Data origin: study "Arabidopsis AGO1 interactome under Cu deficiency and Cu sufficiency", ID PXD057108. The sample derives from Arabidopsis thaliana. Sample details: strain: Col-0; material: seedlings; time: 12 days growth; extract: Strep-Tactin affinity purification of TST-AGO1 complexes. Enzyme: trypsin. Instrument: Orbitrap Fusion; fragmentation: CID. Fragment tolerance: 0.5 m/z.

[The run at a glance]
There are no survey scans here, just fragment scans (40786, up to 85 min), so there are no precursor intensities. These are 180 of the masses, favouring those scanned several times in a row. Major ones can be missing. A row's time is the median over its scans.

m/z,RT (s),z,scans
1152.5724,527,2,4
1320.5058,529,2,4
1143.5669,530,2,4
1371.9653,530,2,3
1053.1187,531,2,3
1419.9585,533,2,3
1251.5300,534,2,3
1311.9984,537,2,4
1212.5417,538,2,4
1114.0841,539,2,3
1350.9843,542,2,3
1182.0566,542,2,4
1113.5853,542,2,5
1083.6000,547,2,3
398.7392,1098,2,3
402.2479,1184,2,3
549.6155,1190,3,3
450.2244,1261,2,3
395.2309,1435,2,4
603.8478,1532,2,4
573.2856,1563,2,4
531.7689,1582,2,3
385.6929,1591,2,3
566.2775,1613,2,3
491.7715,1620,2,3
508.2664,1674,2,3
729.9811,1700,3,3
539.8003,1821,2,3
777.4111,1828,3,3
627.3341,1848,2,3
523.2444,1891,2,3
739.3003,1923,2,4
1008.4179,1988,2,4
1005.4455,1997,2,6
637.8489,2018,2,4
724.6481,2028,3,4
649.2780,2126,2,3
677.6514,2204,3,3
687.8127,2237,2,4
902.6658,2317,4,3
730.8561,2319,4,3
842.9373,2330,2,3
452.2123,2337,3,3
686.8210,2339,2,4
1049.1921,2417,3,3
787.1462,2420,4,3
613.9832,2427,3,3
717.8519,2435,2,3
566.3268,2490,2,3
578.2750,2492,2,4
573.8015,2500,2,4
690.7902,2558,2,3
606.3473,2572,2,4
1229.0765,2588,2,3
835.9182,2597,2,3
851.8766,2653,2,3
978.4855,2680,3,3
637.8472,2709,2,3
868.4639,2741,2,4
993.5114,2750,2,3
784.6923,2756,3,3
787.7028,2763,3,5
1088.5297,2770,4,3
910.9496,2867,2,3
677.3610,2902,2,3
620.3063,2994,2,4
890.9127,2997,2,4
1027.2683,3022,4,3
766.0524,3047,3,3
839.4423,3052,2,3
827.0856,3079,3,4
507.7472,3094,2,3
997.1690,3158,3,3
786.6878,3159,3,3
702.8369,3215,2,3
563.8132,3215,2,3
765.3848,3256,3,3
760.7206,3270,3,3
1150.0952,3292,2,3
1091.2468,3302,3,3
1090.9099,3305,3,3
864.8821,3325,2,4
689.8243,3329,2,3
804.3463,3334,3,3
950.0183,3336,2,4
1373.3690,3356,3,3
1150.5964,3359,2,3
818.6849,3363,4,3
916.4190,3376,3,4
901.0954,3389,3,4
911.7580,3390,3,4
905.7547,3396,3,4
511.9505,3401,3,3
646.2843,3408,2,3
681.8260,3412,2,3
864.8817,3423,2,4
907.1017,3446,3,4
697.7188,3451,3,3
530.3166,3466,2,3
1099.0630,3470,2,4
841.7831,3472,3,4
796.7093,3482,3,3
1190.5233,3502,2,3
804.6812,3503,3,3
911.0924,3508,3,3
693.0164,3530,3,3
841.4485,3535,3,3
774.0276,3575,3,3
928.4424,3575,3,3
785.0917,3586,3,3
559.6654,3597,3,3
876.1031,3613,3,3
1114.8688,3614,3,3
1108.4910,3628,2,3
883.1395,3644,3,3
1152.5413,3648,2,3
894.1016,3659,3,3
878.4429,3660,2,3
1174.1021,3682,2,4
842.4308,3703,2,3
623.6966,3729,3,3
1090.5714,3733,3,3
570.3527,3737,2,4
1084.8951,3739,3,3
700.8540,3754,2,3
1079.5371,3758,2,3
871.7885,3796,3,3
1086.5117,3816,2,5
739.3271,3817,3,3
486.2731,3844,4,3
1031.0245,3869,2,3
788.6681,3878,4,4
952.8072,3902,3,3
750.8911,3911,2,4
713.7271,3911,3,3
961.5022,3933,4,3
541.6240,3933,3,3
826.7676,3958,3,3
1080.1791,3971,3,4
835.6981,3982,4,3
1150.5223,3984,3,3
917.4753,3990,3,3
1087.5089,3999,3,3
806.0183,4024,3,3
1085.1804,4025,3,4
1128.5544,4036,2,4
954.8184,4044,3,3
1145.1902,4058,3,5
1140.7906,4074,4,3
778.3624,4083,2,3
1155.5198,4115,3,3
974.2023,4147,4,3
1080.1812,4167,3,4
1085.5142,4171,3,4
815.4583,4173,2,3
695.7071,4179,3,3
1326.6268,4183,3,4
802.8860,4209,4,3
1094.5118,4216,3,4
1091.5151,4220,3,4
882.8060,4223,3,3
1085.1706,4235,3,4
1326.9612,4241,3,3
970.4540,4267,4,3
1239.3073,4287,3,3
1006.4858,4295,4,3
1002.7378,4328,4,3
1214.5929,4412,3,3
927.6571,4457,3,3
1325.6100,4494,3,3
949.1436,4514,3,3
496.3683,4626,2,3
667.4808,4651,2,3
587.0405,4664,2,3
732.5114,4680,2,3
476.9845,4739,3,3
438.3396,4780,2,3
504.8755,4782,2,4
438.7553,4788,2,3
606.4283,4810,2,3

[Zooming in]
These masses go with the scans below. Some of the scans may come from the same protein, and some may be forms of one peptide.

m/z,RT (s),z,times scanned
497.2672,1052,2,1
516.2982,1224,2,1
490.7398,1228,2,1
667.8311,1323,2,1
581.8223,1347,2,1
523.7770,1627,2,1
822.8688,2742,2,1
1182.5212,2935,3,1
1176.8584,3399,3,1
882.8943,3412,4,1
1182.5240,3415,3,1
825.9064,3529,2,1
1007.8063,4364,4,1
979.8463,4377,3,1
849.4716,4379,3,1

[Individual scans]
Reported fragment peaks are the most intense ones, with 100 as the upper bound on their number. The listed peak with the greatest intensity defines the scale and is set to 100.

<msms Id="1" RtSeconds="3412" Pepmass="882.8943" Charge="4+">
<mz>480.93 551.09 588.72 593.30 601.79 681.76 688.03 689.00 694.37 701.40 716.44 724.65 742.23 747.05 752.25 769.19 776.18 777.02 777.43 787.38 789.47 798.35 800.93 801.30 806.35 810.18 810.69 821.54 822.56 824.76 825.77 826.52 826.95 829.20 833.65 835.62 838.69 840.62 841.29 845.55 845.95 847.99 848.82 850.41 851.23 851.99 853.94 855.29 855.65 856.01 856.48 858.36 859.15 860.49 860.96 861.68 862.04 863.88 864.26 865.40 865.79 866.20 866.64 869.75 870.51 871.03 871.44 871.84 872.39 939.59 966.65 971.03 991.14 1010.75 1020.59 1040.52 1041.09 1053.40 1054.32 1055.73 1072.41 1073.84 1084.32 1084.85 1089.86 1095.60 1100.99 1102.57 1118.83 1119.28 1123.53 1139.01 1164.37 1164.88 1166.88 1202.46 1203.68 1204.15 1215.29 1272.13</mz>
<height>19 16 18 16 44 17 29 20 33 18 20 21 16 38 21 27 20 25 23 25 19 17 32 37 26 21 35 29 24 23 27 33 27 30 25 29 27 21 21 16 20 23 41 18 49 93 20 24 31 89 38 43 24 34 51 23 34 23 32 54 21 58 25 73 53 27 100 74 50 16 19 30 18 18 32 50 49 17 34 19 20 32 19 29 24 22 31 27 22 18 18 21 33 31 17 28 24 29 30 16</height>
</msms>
Call: TPLGVFQQVMTC(+57.02)SPC(+57.02)NGTGEISKPC(+57.02)GAC(+57.02)SGDGR
Certainty: fairly confident
Runners-up: none
Source protein: Uncharacterized protein (C24_LOCUS20762, A0A5S9Y0X2)
Fragment matches: 1164.37 is y11; 826.52 is y16^2; 1040.52 is y20^2; 1054.32 is y29^3; 871.44 is b8; 1202.46 is b11 +VMT; 939.59 is b17^2

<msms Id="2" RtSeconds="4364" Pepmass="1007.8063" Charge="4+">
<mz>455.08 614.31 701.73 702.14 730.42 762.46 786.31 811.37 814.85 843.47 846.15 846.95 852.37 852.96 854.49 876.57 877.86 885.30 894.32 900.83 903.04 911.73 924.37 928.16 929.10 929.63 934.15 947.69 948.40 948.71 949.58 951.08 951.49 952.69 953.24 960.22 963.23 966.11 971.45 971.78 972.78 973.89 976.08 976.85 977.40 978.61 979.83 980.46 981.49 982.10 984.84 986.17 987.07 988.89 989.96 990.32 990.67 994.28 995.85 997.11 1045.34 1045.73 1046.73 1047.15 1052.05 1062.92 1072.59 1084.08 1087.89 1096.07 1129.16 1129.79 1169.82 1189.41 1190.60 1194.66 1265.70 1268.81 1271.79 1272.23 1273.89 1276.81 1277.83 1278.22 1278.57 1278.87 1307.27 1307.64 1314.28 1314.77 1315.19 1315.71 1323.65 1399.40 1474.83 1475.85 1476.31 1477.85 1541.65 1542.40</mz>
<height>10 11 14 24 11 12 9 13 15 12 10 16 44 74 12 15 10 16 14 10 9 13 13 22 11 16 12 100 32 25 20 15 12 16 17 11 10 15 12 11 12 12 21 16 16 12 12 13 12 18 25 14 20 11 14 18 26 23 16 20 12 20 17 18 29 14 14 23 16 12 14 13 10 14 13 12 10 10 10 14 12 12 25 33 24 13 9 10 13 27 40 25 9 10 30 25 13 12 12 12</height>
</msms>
Call: ISYVDAILGTTLKVPTVDGEVDLKVPAGTQPSTTLVMAK
Certainty: confident
Runners-up: none
Source protein: Uncharacterized protein (C24_LOCUS20762, A0A5S9Y0X2)
Fragment matches: 947.69 is y9; 1129.16 is y22^2; 1277.83 is y25^2 +PTV; 852.37 is y25^3; 762.46 is b7; 1474.83 is b14; 972.78 is b19^2; 1314.28 is b25^2; 1541.65 is b30^2; 1475.85 is b14 iso1

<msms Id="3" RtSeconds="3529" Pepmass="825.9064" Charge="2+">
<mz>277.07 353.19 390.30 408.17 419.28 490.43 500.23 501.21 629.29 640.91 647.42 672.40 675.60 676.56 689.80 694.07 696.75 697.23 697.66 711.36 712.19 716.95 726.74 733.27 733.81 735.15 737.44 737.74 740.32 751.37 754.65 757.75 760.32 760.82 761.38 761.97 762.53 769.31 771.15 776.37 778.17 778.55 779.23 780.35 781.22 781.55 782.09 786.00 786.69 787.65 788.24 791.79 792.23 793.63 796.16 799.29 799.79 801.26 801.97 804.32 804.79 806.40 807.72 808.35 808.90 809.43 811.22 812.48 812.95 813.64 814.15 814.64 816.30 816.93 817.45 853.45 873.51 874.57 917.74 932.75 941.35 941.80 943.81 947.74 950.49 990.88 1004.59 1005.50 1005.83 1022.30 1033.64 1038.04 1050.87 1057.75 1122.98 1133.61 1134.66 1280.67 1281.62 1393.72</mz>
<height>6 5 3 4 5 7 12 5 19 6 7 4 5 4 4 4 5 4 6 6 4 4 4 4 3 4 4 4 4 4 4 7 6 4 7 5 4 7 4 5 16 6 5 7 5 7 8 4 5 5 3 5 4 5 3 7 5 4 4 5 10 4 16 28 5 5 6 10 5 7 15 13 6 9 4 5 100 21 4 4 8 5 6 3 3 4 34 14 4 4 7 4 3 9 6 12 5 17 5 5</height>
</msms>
Call: EQIFEMPTGGAAIMR
Certainty: confident
Runners-up: none
Source protein: Photosystem I reaction center subunit II-1, chloroplastic (psaD1, Q9S7H1) (or a close relative)
Fragment matches: 419.28 is y3 +IMR; 776.37 is y8; 873.51 is y9 +P; 1004.59 is y10 +M; 1133.61 is y11 +E; 1280.67 is y12 +F; 1393.72 is y13 +I; 647.42 is b5; 778.55 is b6 +M; 1033.64 is b9 +PTG; 353.19 is b3-H2O; 500.23 is b4-H2O; 629.29 is b5-H2O; 760.32 is b6-H2O; 761.38 is b6-NH3; 816.93 is precursor-H2O^2; 874.57 is y9 iso1; 1005.50 is y10 iso1; 1134.66 is y11 iso1; 1281.62 is y12 iso1

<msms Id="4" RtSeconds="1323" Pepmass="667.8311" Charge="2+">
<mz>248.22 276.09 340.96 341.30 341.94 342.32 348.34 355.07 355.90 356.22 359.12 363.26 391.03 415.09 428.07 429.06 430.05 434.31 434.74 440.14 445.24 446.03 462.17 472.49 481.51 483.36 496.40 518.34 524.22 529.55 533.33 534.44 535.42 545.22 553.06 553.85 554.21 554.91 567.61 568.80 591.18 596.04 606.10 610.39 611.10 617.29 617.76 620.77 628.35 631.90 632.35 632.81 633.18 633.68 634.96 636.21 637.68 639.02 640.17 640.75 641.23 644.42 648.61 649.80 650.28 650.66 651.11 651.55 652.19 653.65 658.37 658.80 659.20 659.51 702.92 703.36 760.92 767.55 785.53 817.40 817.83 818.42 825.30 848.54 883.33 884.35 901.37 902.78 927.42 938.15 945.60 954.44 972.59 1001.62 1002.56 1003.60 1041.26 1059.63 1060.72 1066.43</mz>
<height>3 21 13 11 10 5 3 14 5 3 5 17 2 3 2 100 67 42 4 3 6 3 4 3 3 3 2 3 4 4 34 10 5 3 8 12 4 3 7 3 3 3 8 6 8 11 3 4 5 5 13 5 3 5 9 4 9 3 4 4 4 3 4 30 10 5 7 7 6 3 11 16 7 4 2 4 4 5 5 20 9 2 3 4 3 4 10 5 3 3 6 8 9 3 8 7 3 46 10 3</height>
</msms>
Call: TC(+71.04)GGQGQVVASTR
Certainty: leaning
Runners-up: none
Source protein: Uncharacterized protein (C24_LOCUS20762, A0A5S9Y0X2), if the peptide is right
Fragment matches: 363.26 is y3 +STR; 434.31 is y4 +A; 533.33 is y5 +V; 632.35 is y6 +V; 817.40 is y8 +GQ; 945.60 is y9 +Q; 1002.56 is y10 +G; 1059.63 is y11 +G; 617.29 is y12^2 +C(+71.04); 518.34 is b5; 703.36 is b7 +GQ; 901.37 is b9 +VV; 972.59 is b10 +A; 954.44 is b10-H2O; 248.22 is a2; 276.09 is b2 or y2; 658.80 is precursor-H2O^2; 534.44 is y5 iso1; 1003.60 is y10 iso1; 1060.72 is y11 iso1

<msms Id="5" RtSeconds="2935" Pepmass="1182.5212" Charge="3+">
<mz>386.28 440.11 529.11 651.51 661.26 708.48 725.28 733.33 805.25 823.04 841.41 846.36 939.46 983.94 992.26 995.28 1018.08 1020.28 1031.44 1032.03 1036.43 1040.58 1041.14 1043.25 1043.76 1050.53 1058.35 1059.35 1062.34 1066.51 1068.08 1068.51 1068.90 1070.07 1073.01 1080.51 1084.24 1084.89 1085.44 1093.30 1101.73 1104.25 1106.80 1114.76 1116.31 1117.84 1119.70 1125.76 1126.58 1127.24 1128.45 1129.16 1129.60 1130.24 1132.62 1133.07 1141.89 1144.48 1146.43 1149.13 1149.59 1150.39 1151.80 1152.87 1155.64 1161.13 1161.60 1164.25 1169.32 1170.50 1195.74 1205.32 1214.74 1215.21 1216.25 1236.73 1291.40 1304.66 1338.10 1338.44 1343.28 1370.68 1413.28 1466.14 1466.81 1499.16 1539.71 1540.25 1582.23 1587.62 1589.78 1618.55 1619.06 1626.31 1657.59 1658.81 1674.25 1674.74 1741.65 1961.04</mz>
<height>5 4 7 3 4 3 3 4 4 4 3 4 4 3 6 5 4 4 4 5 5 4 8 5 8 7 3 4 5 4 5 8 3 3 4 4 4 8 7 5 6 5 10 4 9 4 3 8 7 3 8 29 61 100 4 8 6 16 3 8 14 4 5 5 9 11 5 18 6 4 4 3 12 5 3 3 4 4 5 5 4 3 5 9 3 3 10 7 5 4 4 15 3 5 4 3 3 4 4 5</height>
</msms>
Call: TPLGVFQQVM(+15.99)TC(+57.02)SPC(+57.02)N(+0.98)GTGEISKPC(+57.02)GAC(+57.02)SGDGR
Certainty: tentative
Runners-up: TPLGVFQQ(+0.98)VM(+15.99)TC(+57.02)SPC(+57.02)NGTGEISKPC(+57.02)GAC(+57.02)SGDGR, doubtful
Source protein: Uncharacterized protein (C24_LOCUS20762, A0A5S9Y0X2), if the peptide is right
Fragment matches (best match): 1036.43 is y10; 1041.14 is y20^2; 1084.89 is y21^2 +S; 1214.74 is y23^2 +TC(+57.02); 1338.10 is y25^2 +VM(+15.99); 1466.14 is y27^2 +QQ; 1539.71 is y28^2 +F; 1674.25 is y31^2 +LGV; 1149.13 is y32^3 +P; 1146.43 is y11-H2O; 1155.64 is y22-H2O^2; 1164.25 is y11 or y22^2

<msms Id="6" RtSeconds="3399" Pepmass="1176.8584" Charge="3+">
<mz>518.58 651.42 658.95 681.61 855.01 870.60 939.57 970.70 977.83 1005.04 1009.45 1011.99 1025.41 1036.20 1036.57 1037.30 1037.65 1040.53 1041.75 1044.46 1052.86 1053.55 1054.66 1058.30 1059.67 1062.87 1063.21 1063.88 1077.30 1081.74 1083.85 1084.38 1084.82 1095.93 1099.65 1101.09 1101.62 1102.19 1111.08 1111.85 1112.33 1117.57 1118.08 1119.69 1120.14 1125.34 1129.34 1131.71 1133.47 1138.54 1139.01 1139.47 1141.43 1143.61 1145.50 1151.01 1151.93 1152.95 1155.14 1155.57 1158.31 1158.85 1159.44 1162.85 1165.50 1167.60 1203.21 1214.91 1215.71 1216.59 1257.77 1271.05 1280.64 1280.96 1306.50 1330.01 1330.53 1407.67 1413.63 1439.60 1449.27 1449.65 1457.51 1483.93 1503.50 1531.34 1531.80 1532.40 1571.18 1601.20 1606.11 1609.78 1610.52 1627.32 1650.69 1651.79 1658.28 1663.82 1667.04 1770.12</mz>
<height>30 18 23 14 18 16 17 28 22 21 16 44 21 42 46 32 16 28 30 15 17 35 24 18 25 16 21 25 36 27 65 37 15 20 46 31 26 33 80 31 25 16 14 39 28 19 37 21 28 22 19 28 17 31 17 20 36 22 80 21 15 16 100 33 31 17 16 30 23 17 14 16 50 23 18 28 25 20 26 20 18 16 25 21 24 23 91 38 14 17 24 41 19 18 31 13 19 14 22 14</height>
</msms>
Call: TPLGVFQQVMTC(+57.02)SPC(+57.02)NGTGEISKPC(+57.02)GAC(+57.02)SGDGR
Certainty: fairly confident
Runners-up: none
Source protein: Uncharacterized protein (C24_LOCUS20762, A0A5S9Y0X2)
Fragment matches: 1036.20 is y10; 518.58 is y10^2; 855.01 is y17^2; 1040.53 is y20^2 +PC(+57.02)N; 1083.85 is y21^2 +S; 1214.91 is y23^2 +TC(+57.02); 1457.51 is y27^2; 1531.34 is y28^2 +F; 1111.08 is y31^3 +LGV; 1101.62 is b10; 1449.65 is b13 +TC(+57.02)S; 939.57 is b17^2; 1139.47 is b21^2; 1439.60 is b27^2; 1009.45 is b19-H2O^2

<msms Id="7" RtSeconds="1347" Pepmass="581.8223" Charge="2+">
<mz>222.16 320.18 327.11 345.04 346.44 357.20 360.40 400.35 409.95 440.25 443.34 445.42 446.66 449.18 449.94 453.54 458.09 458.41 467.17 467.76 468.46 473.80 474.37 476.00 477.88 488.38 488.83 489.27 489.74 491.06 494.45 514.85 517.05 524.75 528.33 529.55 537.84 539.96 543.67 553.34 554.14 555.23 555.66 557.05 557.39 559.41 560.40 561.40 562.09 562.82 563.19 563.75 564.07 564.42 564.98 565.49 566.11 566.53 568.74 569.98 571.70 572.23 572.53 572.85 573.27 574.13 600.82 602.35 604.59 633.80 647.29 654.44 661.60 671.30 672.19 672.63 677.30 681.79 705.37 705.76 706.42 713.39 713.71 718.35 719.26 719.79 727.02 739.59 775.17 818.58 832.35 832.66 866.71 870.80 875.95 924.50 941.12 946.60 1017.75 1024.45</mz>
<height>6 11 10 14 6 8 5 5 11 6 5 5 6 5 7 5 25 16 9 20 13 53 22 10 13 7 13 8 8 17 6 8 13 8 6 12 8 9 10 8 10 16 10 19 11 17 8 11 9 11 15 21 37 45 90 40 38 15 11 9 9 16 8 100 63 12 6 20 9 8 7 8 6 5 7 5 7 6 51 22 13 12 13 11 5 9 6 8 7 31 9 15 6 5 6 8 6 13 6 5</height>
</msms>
Call: SEKITITNEK
Certainty: confident
Runners-up: none
Source protein: Heat shock 70 kDa protein BIP1 (BIP1, Q9LKR3) (or a close relative)
Fragment matches: 604.59 is y5; 705.37 is y6 +T; 818.58 is y7 +I; 409.95 is y7^2; 946.60 is y8 +K; 473.80 is y8^2; 458.41 is b4; 559.41 is b5 +T; 672.63 is b6 +I; 440.25 is b4-H2O; 654.44 is b6-H2O; 572.85 is precursor-H2O^2; 560.40 is b5 iso1

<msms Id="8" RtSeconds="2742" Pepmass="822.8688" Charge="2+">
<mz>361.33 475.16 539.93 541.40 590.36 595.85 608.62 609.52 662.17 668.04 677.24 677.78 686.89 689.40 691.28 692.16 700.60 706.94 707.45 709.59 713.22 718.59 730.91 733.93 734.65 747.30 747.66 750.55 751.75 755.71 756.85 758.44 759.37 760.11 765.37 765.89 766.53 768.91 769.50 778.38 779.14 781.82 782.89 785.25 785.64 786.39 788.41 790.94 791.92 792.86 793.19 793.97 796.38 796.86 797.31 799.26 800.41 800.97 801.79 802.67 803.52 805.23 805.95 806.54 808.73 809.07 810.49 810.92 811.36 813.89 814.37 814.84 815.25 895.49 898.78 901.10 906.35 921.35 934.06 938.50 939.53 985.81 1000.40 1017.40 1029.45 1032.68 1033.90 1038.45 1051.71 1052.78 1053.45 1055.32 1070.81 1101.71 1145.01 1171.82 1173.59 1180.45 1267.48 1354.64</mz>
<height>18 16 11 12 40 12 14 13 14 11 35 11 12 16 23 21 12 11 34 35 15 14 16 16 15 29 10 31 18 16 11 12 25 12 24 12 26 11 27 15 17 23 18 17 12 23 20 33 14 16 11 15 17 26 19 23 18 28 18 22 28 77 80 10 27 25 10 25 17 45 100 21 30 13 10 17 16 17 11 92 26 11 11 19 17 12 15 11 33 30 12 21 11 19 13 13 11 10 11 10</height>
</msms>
Call: SGFSSQLNSFDNDAR
Certainty: confident
Runners-up: none
Source protein: Uncharacterized protein (At3g45630, A0A654FD35)
Fragment matches: 475.16 is y4; 590.36 is y5 +D; 938.50 is y8 +NSF; 1051.71 is y9 +L; 677.24 is y12^2 +SSQ; 707.45 is b7; 689.40 is b7-H2O; 803.52 is b8-H2O; 361.33 is y3 or b4-H2O; 813.89 is precursor-H2O^2; 939.53 is y8 iso1

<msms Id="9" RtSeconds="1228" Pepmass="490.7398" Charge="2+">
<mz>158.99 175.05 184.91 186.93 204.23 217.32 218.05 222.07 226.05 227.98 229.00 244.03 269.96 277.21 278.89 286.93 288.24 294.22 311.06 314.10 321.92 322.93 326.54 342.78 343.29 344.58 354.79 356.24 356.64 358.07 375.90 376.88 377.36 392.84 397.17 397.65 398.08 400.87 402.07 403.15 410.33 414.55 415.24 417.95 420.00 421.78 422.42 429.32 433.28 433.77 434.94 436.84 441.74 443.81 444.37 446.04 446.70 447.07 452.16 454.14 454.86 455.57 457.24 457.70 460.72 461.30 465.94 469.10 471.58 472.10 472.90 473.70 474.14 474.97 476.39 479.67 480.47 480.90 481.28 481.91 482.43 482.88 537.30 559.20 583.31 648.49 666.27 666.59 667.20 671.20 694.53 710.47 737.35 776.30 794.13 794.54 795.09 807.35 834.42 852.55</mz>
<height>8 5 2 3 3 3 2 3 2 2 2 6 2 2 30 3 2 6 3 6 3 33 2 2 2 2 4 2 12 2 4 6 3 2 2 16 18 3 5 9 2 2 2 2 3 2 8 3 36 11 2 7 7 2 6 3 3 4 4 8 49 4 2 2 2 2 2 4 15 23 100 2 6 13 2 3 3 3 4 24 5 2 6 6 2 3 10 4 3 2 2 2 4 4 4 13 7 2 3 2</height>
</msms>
Call: DAGAEDKFK
Certainty: confident
Runners-up: none
Source protein: Uncharacterized protein (C24_LOCUS20762, A0A5S9Y0X2)
Fragment matches: 294.22 is y2 +FK; 422.42 is y3 +K; 666.27 is y5 +ED; 794.54 is y7 +GA; 398.08 is y7^2; 433.28 is y8^2 +A; 444.37 is b5; 559.20 is b6 +D; 834.42 is b8 +KF; 648.49 is y5-H2O; 481.91 is precursor-H2O^2

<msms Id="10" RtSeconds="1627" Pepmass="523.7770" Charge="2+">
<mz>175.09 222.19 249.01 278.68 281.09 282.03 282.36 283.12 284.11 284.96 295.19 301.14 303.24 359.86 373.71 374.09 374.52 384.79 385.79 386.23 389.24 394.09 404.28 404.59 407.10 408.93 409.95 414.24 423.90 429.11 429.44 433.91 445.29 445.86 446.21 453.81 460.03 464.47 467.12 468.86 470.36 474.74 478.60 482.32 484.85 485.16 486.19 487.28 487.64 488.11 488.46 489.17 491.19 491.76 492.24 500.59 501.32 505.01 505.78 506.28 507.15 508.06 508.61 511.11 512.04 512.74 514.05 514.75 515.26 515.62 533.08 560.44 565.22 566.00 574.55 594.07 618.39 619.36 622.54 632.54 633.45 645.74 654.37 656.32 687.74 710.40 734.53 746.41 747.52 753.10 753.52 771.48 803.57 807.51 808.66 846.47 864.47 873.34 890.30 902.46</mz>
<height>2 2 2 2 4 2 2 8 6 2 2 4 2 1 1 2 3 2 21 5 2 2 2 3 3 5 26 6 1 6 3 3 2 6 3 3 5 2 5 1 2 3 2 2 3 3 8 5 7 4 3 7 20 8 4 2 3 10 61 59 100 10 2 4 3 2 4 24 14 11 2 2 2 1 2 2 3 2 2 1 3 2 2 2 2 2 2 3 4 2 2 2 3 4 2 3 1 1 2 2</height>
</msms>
Call: VGSGQMLAQR
Certainty: fairly confident
Runners-up: none
Source protein: Protein kinase domain-containing protein (At5g57610, A0A178UE09)
Fragment matches: 175.09 is y1 +R; 618.39 is y5; 746.41 is y6 +Q; 301.14 is b4; 429.11 is b5 +Q; 283.12 is b4-H2O; 514.75 is precursor-H2O^2

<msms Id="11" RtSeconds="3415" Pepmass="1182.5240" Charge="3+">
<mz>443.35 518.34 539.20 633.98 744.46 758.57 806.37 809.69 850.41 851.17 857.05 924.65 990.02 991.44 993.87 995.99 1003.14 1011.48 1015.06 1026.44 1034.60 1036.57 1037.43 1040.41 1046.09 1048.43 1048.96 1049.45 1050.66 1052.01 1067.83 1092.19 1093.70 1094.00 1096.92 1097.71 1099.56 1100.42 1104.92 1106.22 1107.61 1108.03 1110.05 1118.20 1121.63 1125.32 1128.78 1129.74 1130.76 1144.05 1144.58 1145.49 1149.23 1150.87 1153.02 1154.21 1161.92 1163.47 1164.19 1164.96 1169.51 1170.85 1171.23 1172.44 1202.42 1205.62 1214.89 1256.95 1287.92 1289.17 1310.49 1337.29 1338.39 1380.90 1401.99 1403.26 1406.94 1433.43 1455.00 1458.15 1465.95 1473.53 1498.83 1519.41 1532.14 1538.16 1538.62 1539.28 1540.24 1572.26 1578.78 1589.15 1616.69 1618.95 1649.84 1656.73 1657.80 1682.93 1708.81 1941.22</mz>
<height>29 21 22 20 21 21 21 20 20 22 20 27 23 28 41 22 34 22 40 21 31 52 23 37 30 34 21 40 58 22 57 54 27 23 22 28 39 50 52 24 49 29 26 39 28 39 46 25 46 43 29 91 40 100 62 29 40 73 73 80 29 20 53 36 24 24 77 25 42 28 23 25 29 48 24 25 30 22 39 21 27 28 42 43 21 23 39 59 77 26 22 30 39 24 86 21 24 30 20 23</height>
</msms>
Call: TPLGVFQQVM(+15.99)TC(+57.02)SPC(+57.02)NGTGEISKPC(+57.02)GAC(+57.02)SGDGR with an M+1 precursor
Certainty: fairly confident
Runners-up: none
Source protein: Uncharacterized protein (C24_LOCUS20762, A0A5S9Y0X2)
Fragment matches: 1036.57 is y10; 1708.81 is y17; 1040.41 is y20^2 +PC(+57.02)N; 1164.19 is y22^2 +C(+57.02)S; 1214.89 is y23^2 +T; 1287.92 is y24^2 +M(+15.99); 1401.99 is y26^2 +QV; 1539.28 is y28^2 +FQ; 1589.15 is y29^2 +V; 1205.62 is y23-H2O^2; 1403.26 is b26-H2O^2; 1465.95 is y27^2 or b13; 1037.43 is y10 iso1

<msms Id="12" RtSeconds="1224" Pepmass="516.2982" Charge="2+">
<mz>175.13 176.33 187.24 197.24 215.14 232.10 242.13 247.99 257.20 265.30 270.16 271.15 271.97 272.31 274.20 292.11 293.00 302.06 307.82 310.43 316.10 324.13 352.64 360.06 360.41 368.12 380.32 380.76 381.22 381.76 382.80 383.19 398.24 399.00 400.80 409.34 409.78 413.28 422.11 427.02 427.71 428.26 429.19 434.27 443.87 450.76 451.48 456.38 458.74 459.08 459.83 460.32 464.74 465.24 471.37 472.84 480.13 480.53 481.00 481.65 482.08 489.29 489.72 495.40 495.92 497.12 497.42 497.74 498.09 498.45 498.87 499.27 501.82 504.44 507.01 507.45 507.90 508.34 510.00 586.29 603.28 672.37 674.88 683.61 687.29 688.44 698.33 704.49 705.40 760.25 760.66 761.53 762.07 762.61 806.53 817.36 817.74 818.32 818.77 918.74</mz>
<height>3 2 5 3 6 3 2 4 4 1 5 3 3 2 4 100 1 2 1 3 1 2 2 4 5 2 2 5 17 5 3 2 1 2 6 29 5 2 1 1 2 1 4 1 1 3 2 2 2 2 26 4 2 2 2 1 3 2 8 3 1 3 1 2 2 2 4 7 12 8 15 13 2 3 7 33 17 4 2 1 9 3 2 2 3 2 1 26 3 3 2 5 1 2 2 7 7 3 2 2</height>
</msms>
Call: ITITNEKGR
Certainty: confident
Runners-up: none
Source protein: Heat shock 70 kDa protein BIP1 (BIP1, Q9LKR3) (or a close relative)
Fragment matches: 175.13 is y1 +R; 232.10 is y2 +G; 360.41 is y3 +K; 489.29 is y4 +E; 603.28 is y5 +N; 704.49 is y6 +T; 409.34 is y7^2 +I; 459.83 is y8^2 +T; 672.37 is b6; 471.37 is y4-H2O; 197.24 is b2-H2O; 187.24 is a2; 507.45 is precursor-H2O^2; 705.40 is y6 iso1

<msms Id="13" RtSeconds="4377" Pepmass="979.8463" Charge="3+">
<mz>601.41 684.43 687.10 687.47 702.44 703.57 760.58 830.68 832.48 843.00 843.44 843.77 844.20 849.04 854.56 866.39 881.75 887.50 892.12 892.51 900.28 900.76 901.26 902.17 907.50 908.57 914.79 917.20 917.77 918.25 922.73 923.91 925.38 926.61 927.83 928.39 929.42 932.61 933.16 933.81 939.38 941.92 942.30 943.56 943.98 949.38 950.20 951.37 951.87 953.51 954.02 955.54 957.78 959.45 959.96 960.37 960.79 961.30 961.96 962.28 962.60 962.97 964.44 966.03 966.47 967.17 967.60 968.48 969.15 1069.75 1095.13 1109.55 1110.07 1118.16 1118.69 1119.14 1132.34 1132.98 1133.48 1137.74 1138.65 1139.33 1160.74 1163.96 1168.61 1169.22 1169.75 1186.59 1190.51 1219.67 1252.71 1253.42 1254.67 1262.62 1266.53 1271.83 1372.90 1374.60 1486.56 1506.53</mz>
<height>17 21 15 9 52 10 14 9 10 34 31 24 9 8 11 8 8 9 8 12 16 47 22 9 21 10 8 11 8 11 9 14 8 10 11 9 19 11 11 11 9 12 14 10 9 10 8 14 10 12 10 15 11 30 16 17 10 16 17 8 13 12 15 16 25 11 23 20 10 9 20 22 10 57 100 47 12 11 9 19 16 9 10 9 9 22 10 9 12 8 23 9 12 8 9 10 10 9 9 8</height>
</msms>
Call: EAPVGFTPPQLDPNTPSPIFAGSTGGLLR with an M+1 precursor
Certainty: tentative
Runners-up: EAPVGFTPPQLDPN(+0.98)TPSPIFAGSTGGLLR, doubtful
Source protein: Photosystem I reaction center subunit II-1, chloroplastic (psaD1, Q9S7H1) (or a close relative), if the peptide is right
Fragment matches (best match): 760.58 is y8; 687.10 is y14^2; 843.00 is y17^2 +PNT; 900.76 is y18^2 +D; 1069.75 is y21^2 +PQL; 1168.61 is y23^2 +TP; 601.41 is b6; 702.44 is b7 +T; 1137.74 is b11; 1252.71 is b12 +D; 684.43 is b7-H2O; 1372.90 is y14 or b28-H2O^2; 1138.65 is b11 iso1

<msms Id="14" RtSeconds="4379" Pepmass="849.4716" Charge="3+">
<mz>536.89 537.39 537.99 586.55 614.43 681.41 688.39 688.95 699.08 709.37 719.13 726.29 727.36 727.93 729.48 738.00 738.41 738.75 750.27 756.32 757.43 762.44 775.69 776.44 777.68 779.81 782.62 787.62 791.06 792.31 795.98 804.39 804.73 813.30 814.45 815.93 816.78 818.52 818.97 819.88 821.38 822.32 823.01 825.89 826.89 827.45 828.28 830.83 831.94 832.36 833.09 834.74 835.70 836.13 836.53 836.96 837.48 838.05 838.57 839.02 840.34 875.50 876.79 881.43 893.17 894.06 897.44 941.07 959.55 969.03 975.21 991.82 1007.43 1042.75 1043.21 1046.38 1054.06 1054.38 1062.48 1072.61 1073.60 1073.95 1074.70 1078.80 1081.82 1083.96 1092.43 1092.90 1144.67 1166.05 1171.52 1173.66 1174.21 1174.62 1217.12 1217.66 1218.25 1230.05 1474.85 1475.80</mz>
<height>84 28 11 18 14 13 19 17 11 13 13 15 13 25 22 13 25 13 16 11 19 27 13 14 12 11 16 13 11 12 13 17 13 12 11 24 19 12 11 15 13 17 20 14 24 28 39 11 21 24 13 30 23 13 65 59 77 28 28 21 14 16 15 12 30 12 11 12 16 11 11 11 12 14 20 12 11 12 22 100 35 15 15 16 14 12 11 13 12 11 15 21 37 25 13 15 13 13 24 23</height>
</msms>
Against scan 2, this peptide measures about 1481.80 Da lighter. Shared peaks include that scan's b7 and b14. Moved by the same mass, divided by the ion's charge: scan 2's y25^2 to 536.89 (y10^2 here).
Call: ISYVDAILGTTLKVPTVDGEVDLK
Certainty: confident
Runners-up: none
Source protein: Uncharacterized protein (C24_LOCUS20762, A0A5S9Y0X2)
Fragment matches: 1072.61 is y10; 536.89 is y10^2; 1171.52 is y11 +V; 836.53 is y16^2; 893.17 is y17^2 +L; 1042.75 is y20^2 +DAI; 1092.43 is y21^2 +V; 1173.66 is y22^2 +Y; 1217.12 is y23^2 +S; 762.44 is b7; 875.50 is b8 +L; 688.39 is b13^2; 1474.85 is b14 +V; 738.00 is b14^2; 837.48 is b16^2 +PT; 757.43 is y14^2 or y7-H2O; 1073.60 is y10 iso1; 1475.80 is b14 iso1

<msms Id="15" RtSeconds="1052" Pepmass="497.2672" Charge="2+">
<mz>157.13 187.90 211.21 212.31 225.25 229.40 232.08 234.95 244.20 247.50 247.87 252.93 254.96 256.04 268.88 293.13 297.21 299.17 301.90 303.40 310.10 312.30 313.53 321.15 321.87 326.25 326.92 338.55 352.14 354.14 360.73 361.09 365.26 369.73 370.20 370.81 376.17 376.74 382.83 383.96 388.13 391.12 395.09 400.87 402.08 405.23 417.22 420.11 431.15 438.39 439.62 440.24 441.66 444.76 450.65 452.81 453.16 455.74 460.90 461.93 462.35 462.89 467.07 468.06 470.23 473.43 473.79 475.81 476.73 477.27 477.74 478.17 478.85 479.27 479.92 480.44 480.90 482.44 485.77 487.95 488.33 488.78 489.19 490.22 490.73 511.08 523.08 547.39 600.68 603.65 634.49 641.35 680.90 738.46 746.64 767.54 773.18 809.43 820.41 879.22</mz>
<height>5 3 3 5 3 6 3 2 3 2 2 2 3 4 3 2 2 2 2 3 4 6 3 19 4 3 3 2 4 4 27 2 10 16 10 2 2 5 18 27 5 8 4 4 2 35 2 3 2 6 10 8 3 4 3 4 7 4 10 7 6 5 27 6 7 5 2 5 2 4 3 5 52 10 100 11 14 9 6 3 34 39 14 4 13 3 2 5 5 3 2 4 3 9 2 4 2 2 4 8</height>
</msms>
Call: LAAPHGSANR
Certainty: confident
Runners-up: none
Source protein: Uncharacterized protein F13G24.140 (F13G24.140, Q9SD90)
Fragment matches: 641.35 is y6; 321.15 is y6^2; 738.46 is y7 +P; 369.73 is y7^2; 809.43 is y8 +A; 405.23 is y8^2; 547.39 is b6; 360.73 is y7-H2O^2; 488.33 is precursor-H2O^2

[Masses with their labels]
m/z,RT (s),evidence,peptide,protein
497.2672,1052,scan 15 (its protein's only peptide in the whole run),LAAPHGSANR,F13G24.140 (rests on one peptide)
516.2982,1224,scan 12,ITITNEKGR,BIP1 (or a close relative)
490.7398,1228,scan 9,DAGAEDKFK,Uncharacterized protein (A0A5S9Y0X2)
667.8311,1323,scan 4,TC(+71.04)GGQGQVVASTR (uncertain),"Uncharacterized protein (A0A5S9Y0X2), if the peptide is right"
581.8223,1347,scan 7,SEKITITNEK,BIP1 (or a close relative)
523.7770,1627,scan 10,VGSGQMLAQR,Protein kinase domain-containing protein (A0A178UE09)
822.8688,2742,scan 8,SGFSSQLNSFDNDAR,Uncharacterized protein (A0A654FD35)
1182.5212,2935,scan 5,TPLGVFQQVM(+15.99)TC(+57.02)SPC(+57.02)N(+0.98)GTGEISKPC(+57.02)GAC(+57.02)SGDGR (only a guess),"Uncharacterized protein (A0A5S9Y0X2), if the peptide is right"
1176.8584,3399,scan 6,TPLGVFQQVMTC(+57.02)SPC(+57.02)NGTGEISKPC(+57.02)GAC(+57.02)SGDGR,Uncharacterized protein (A0A5S9Y0X2)
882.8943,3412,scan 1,TPLGVFQQVMTC(+57.02)SPC(+57.02)NGTGEISKPC(+57.02)GAC(+57.02)SGDGR,Uncharacterized protein (A0A5S9Y0X2)
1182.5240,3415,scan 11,TPLGVFQQVM(+15.99)TC(+57.02)SPC(+57.02)NGTGEISKPC(+57.02)GAC(+57.02)SGDGR with an M+1 precursor,Uncharacterized protein (A0A5S9Y0X2)
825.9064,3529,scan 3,EQIFEMPTGGAAIMR,psaD1 (or a close relative)
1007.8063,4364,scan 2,ISYVDAILGTTLKVPTVDGEVDLKVPAGTQPSTTLVMAK,Uncharacterized protein (A0A5S9Y0X2)
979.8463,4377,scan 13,EAPVGFTPPQLDPNTPSPIFAGSTGGLLR with an M+1 precursor (uncertain),"psaD1 (or a close relative), if the peptide is right"
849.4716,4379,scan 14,ISYVDAILGTTLKVPTVDGEVDLK,Uncharacterized protein (A0A5S9Y0X2)

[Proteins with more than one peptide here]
- Scans 1, 2, 6, 9, 11 and 14: 4 peptides of Uncharacterized protein (C24_LOCUS20762, A0A5S9Y0X2). These scans cover residues 138-146, 281-313 and 377-415 of its 466 residues. Scans 4 and 5 may belong here too.
- Scans 7 and 12: 2 peptides of Heat shock 70 kDa protein BIP1 (BIP1, Q9LKR3). These scans cover residues 529-540 of its 669 residues. Each could also come from a close relative.